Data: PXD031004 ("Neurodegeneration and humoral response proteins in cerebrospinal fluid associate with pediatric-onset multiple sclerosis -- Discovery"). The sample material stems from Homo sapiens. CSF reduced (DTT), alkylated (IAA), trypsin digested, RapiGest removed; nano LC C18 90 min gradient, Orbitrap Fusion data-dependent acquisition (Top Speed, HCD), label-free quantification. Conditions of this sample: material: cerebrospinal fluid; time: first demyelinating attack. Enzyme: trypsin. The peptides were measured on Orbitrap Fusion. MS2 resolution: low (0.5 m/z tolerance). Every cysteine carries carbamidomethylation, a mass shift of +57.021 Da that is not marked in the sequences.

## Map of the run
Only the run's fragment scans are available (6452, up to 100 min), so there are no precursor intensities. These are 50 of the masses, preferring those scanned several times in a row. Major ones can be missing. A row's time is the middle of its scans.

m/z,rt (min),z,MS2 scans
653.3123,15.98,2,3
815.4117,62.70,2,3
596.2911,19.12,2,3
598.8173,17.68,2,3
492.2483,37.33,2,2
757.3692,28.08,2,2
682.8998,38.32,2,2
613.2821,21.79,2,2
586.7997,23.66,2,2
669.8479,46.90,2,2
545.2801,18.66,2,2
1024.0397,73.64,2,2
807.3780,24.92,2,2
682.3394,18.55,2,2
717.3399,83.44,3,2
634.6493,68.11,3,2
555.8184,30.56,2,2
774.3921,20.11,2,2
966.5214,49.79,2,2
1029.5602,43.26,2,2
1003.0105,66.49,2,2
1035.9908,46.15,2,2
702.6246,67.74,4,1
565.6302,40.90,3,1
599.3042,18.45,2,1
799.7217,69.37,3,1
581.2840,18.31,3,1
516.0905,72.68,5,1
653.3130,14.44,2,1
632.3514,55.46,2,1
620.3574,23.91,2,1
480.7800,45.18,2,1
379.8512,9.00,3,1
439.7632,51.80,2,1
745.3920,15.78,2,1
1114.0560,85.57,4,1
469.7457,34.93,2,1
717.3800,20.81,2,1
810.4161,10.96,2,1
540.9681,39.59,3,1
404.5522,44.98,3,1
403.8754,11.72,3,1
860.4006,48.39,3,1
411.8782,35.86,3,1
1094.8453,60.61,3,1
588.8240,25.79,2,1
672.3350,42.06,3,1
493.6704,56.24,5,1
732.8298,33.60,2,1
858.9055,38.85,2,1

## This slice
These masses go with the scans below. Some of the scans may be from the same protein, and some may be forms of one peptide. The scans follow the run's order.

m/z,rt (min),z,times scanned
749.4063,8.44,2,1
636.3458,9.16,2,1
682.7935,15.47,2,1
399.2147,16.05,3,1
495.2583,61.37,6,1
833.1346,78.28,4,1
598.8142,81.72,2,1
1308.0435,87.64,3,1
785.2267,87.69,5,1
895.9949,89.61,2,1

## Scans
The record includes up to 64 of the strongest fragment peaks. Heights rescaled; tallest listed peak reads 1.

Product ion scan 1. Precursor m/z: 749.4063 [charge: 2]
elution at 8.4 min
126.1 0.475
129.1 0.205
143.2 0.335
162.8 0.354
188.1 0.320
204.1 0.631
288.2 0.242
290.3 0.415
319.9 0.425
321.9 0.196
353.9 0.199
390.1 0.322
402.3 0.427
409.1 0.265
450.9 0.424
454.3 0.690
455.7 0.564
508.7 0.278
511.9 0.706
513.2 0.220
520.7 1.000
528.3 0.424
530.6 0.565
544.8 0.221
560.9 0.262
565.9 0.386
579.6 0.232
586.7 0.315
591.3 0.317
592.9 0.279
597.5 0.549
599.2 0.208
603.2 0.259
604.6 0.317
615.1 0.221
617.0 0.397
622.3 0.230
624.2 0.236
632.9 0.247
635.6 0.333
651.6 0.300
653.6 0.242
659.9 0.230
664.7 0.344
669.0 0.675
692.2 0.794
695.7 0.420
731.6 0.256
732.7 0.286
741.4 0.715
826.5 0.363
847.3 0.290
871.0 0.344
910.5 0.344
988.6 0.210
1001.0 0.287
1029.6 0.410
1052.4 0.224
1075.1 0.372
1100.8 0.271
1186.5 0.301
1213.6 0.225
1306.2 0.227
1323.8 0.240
Likeliest peptide: KRPKPGGWNTGGSR
Match confidence: 90%
Runners-up: -
Source protein: Major prion protein (PRNP, P04156)
What each peak is: 591.3: y6; 988.6: y10; 1213.6: y12; 454.3: b8^2; 1323.8: b13

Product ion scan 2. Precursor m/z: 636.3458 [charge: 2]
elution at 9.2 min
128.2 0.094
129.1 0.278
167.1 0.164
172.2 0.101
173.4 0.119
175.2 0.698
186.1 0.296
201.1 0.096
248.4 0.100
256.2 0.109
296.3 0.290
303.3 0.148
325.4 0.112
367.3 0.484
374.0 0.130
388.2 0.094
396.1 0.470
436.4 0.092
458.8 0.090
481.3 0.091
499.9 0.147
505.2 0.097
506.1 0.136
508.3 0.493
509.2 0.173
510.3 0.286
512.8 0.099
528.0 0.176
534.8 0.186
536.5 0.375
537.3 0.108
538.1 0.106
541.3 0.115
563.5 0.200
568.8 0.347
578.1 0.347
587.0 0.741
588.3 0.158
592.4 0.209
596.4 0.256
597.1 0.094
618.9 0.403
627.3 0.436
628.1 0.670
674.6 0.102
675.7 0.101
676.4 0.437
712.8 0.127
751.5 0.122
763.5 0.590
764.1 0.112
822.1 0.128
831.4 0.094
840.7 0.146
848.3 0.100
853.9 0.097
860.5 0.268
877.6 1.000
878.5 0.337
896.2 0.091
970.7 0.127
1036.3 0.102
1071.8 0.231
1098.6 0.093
Likeliest peptide: VTGHNSPLYKR
Match confidence: 99%
Runners-up: -
Source protein: Chitotriosidase-1 (CHIT1, Q13231)
What each peak is: 175.2: y1; 303.3: y2; 676.4: y5; 763.5: y6; 877.6: y7; 508.3: y8^2; 536.5: y9^2; 587.0: y10^2; 201.1: b2; 596.4: b6; 860.5: y7-17; 367.3: a4; 627.3: precursor-18^2; 878.5: y7+i

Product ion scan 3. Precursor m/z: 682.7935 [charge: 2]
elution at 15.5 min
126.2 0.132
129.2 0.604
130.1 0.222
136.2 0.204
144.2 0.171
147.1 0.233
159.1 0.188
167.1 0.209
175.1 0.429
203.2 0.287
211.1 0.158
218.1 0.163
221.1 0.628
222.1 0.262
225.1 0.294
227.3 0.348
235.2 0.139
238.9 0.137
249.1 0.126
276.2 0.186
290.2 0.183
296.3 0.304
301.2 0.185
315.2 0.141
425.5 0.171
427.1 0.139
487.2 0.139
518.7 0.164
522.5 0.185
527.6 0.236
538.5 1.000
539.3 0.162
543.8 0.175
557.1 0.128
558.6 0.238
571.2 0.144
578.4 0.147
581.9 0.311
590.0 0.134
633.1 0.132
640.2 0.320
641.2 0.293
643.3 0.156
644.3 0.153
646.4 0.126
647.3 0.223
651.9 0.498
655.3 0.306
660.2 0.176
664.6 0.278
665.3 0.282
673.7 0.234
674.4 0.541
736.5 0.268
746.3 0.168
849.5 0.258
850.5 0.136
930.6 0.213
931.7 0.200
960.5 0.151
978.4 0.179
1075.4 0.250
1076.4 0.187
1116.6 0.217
Likeliest peptide: SDSPEICHYEK
Match confidence: 99%
Runners-up: -
Source protein: Repulsive guidance molecule A (RGMA, Q96B86)
What each peak is: 147.1: y1; 276.2: y2; 736.5: y5; 849.5: y6; 425.5: y6^2; 978.4: y7; 1075.4: y8; 538.5: y8^2; 581.9: y9^2; 203.2: b2; 290.2: b3; 129.2: y1-18; 960.5: y7-18; 175.1: a2; 136.2: imm. Y; 850.5: y6+i; 1076.4: y8+i

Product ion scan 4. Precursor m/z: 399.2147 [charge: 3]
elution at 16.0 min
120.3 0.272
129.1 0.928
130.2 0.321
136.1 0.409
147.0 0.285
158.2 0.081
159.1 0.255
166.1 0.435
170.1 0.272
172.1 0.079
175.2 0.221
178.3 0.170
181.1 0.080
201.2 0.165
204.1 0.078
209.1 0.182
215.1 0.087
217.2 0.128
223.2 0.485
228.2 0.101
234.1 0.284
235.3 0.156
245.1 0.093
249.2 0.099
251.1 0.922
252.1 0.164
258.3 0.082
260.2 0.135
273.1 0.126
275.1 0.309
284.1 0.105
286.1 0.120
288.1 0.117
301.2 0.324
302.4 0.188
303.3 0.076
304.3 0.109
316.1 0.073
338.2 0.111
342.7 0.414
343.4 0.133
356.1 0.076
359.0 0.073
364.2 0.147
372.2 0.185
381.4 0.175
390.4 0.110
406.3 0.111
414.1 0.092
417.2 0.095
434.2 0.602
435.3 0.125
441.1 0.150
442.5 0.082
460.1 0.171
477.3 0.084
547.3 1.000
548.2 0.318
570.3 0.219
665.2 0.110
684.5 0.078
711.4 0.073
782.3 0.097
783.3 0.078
Likeliest peptide: TGTLQFNTVSK
Match confidence: 65%
Runners-up: -
Source protein: Junctional adhesion molecule B (JAM2, P57087), if the peptide is right
What each peak is: 147.0: y1; 234.1: y2; 434.2: y4; 275.1: y5^2; 159.1: b2; 260.2: b3; 251.1: b5^2; 129.1: y1-18; 417.2: y4-17; 356.1: b4-17; 435.3: y4+i

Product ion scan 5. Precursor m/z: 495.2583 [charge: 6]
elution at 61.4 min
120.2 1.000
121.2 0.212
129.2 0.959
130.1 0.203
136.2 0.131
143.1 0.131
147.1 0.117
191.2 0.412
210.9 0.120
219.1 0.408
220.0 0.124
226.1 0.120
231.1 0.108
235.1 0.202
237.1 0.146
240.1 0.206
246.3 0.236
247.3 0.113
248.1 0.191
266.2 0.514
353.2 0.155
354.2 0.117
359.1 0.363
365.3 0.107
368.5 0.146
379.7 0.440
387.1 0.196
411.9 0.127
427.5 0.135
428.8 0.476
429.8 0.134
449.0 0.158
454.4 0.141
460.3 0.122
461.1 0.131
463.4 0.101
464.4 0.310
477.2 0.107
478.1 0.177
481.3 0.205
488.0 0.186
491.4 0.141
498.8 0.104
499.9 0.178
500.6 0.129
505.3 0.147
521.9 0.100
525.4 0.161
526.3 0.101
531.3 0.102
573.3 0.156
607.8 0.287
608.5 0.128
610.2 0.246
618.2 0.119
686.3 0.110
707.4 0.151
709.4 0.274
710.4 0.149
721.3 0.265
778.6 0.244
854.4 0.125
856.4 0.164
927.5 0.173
Likeliest peptide: INEMAPAQPGPQEVFLQVLNLADDEVK via the M+1 peak
Match confidence: 25%
Runners-up: KPRVRGGAPDPSPGATATPGAPAQPSSPDAR (20%)
What each peak is (first sequence): 147.1: y1; 246.3: y2; 129.2: y1-18; 709.4: b7-18; 120.2: imm. F; 710.4: b7-18+i

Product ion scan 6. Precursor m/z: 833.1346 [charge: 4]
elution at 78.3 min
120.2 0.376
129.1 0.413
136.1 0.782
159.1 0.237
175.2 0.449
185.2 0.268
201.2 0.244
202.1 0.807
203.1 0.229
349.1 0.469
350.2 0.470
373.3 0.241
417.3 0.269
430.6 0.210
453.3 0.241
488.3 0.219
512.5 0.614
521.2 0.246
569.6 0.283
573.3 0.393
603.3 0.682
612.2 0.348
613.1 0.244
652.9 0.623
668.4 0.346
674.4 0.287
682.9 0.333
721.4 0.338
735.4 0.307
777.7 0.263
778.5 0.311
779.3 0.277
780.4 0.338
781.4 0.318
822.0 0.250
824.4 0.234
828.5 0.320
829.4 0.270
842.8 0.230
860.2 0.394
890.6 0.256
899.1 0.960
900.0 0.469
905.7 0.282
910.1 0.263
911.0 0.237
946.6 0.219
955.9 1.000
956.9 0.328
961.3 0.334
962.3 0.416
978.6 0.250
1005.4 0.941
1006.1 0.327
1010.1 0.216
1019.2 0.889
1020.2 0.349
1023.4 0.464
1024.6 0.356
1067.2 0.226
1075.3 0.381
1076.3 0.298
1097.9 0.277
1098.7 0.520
Likeliest peptide: KTQQFFDEMADPDLLEESSSLLEPSEMGR
Match confidence: 90%
Runners-up: -
Source protein: V-type proton ATPase 116 kDa subunit a 1 (ATP6V0A1, Q93050)
What each peak is: 175.2: y1; 946.6: y17^2; 780.4: b6; 777.7: b13^2; 890.6: b15^2; 202.1: a2; 120.2: imm. F

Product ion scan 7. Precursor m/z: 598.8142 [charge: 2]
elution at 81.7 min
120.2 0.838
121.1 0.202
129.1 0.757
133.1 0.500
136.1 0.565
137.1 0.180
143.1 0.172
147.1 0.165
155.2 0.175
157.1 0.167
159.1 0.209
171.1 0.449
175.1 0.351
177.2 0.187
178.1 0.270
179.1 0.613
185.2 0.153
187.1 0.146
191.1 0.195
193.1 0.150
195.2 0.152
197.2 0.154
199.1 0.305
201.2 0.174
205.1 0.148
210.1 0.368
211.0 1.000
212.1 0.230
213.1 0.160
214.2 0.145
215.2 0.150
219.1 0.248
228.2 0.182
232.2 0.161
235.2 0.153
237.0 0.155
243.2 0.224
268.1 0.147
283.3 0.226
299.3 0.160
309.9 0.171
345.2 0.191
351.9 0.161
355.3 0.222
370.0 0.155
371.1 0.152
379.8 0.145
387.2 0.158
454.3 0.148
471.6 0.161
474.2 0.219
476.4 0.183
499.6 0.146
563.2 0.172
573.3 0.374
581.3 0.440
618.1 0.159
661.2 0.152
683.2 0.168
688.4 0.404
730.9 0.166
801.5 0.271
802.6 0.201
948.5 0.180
Likeliest peptide: QVCKKSFSGR
Match confidence: 90%
Runners-up: -
Source protein: Keratin, type II cytoskeletal 2 oral (KRT76, Q01546) (or a close relative), a common contaminant
What each peak is: 175.1: y1; 232.2: y2; 228.2: b2; 157.1: y1-18; 210.1: b2-18; 211.0: b2-17; 370.0: b3-18; 948.5: b8-17; 120.2: imm. F

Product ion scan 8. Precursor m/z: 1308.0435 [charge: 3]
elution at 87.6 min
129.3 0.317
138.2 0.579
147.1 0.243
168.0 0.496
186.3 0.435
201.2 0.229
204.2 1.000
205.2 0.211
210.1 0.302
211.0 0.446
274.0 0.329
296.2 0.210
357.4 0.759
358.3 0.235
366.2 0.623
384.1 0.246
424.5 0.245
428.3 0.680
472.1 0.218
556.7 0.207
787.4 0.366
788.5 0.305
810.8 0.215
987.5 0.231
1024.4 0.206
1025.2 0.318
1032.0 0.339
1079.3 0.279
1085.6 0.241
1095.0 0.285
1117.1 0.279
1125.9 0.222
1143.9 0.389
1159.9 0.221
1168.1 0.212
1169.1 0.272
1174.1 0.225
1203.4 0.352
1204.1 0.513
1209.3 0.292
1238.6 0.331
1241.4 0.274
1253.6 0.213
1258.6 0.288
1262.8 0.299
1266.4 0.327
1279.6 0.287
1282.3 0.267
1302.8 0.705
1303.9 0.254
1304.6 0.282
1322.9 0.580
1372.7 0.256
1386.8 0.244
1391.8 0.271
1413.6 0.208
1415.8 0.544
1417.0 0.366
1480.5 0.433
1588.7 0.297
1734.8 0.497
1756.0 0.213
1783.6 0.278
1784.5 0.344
Likeliest peptide: LSITGTYDLKSVLGQLGITKVFSNGADLSGVTEEAPLK
Match confidence: 90%
Runners-up: -
Source protein: Alpha-1-antitrypsin (SERPINA1, P01009)
What each peak is: 147.1: y1; 357.4: y3; 428.3: y4; 787.4: y7; 1143.9: y11; 1258.6: y12; 1386.8: y14; 1734.8: y17; 1032.0: y20^2; 1117.1: y22^2; 1266.4: y25^2; 1322.9: y26^2; 1372.7: y27^2; 1415.8: y28^2; 201.2: b2; 1391.8: b13; 1095.0: b21^2; 1168.1: b22^2; 1783.6: b35^2; 296.2: b3-18; 1085.6: b21-18^2; 472.1: b5 or y9^2; 358.3: y3+i

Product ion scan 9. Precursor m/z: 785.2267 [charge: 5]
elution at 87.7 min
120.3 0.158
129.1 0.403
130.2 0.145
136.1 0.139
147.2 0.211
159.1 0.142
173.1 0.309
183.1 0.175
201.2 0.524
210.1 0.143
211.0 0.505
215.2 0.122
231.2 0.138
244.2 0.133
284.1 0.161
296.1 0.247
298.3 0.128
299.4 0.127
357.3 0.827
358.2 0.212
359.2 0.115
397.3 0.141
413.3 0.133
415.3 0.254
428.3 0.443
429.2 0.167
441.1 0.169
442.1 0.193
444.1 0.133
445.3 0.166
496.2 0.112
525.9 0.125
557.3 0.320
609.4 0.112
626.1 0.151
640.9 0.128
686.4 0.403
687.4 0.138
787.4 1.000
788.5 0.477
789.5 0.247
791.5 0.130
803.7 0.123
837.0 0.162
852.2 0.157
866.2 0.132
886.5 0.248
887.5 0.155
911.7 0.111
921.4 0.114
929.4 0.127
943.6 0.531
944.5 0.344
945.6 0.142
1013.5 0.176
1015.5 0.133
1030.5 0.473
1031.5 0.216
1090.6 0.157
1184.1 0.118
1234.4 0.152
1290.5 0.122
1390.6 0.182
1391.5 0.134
The same neutral mass as scan 8, at another charge and at about the same time. Recurring here: scan 8's b2, y1, y3, y4 and y7.
Likeliest peptide: LSITGTYDLKSVLGQLGITKVFSNGADLSGVTEEAPLK
Match confidence: 90%
Runners-up: -
Source protein: Alpha-1-antitrypsin (SERPINA1, P01009)
What each peak is: 147.2: y1; 357.3: y3; 428.3: y4; 557.3: y5; 686.4: y6; 787.4: y7; 886.5: y8; 943.6: y9; 1030.5: y10; 201.2: b2; 415.3: b4; 1390.6: b27^2; 129.1: y1-18; 1013.5: y10-17; 183.1: b2-18; 296.1: b3-18; 397.3: b4-18; 173.1: a2; 136.1: imm. Y; 358.2: y3+i; 429.2: y4+i; 687.4: y6+i; 788.5: y7+i; 887.5: y8+i; 944.5: y9+i; 1031.5: y10+i

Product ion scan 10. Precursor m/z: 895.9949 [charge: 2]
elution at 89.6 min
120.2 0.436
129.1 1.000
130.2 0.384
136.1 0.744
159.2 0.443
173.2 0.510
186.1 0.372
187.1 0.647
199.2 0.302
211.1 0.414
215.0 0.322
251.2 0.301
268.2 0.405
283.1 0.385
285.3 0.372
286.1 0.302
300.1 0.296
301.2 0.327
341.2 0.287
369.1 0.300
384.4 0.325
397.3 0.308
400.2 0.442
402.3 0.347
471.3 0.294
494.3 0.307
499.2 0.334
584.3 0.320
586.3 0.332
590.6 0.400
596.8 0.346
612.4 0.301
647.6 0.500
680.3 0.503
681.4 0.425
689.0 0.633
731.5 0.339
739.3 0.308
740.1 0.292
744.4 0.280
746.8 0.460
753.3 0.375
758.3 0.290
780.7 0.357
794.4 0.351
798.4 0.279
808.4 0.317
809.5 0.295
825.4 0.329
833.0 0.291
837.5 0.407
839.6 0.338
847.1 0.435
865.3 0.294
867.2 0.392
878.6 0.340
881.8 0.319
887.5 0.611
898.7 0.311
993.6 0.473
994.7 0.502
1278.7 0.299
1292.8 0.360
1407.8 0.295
Likeliest peptide: RREAPAPSSGTPIAVGPK
Match confidence: 99%
Runners-up: -
Source protein: F-box and leucine-rich protein 22 (FBXL22, Q6P050)
What each peak is: 301.2: y3; 400.2: y4; 471.3: y5; 584.3: y6; 839.6: y9; 1278.7: y14; 865.3: b8; 283.1: y3-18; 285.3: a2; 129.1: a1 or y1-18

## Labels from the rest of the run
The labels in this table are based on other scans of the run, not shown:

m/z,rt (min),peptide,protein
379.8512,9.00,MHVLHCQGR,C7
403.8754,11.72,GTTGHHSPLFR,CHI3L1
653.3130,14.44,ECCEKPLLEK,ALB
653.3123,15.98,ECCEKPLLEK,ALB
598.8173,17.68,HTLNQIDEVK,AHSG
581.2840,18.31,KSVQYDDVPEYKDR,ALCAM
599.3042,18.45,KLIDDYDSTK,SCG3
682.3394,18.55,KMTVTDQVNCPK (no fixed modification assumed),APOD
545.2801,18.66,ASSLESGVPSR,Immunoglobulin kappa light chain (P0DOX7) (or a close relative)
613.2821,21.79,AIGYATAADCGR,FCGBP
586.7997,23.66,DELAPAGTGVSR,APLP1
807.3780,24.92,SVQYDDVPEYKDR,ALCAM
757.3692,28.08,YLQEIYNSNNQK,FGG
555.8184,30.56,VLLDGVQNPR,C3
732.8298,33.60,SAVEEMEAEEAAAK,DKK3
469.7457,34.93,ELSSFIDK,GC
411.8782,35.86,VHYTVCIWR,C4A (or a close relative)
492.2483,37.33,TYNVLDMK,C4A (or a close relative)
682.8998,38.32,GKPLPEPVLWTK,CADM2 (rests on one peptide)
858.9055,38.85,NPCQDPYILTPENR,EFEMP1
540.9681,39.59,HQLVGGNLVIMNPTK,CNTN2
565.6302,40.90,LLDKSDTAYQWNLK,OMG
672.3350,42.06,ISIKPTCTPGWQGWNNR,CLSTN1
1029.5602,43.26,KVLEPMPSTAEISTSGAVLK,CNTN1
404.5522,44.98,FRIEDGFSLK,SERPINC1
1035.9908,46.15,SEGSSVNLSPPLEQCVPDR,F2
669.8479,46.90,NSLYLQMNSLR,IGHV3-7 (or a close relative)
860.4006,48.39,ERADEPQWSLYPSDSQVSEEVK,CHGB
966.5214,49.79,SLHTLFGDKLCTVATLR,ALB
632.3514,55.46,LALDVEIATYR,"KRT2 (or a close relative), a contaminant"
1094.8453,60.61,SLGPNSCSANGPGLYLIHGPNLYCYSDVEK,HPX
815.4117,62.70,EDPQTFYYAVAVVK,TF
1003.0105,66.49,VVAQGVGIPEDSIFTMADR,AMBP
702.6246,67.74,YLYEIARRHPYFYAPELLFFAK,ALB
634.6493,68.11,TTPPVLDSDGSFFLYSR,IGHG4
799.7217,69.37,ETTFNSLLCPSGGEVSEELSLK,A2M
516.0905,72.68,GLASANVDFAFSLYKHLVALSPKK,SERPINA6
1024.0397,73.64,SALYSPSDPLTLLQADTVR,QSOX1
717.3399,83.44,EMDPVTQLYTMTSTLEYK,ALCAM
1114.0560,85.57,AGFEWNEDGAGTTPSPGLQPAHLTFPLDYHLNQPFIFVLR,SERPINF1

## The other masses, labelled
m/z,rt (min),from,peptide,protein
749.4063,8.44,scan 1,KRPKPGGWNTGGSR,PRNP
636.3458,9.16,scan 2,VTGHNSPLYKR,CHIT1
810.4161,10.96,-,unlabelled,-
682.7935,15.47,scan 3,SDSPEICHYEK,RGMA
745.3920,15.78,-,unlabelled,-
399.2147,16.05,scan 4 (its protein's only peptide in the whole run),TGTLQFNTVSK (uncertain),"JAM2, if the peptide is right (rests on one peptide)"
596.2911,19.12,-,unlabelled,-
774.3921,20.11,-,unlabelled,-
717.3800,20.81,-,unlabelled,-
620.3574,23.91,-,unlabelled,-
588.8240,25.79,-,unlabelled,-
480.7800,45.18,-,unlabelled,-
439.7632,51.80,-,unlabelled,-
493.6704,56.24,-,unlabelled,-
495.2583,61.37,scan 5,INEMAPAQPGPQEVFLQVLNLADDEVK via the M+1 peak (only a guess),-
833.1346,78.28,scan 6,KTQQFFDEMADPDLLEESSSLLEPSEMGR,ATP6V0A1
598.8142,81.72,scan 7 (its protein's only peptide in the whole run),QVCKKSFSGR,"KRT76 (or a close relative), a contaminant (rests on one peptide)"
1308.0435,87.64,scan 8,LSITGTYDLKSVLGQLGITKVFSNGADLSGVTEEAPLK,SERPINA1
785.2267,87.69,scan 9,LSITGTYDLKSVLGQLGITKVFSNGADLSGVTEEAPLK,SERPINA1
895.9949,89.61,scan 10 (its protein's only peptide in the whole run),RREAPAPSSGTPIAVGPK,FBXL22 (rests on one peptide)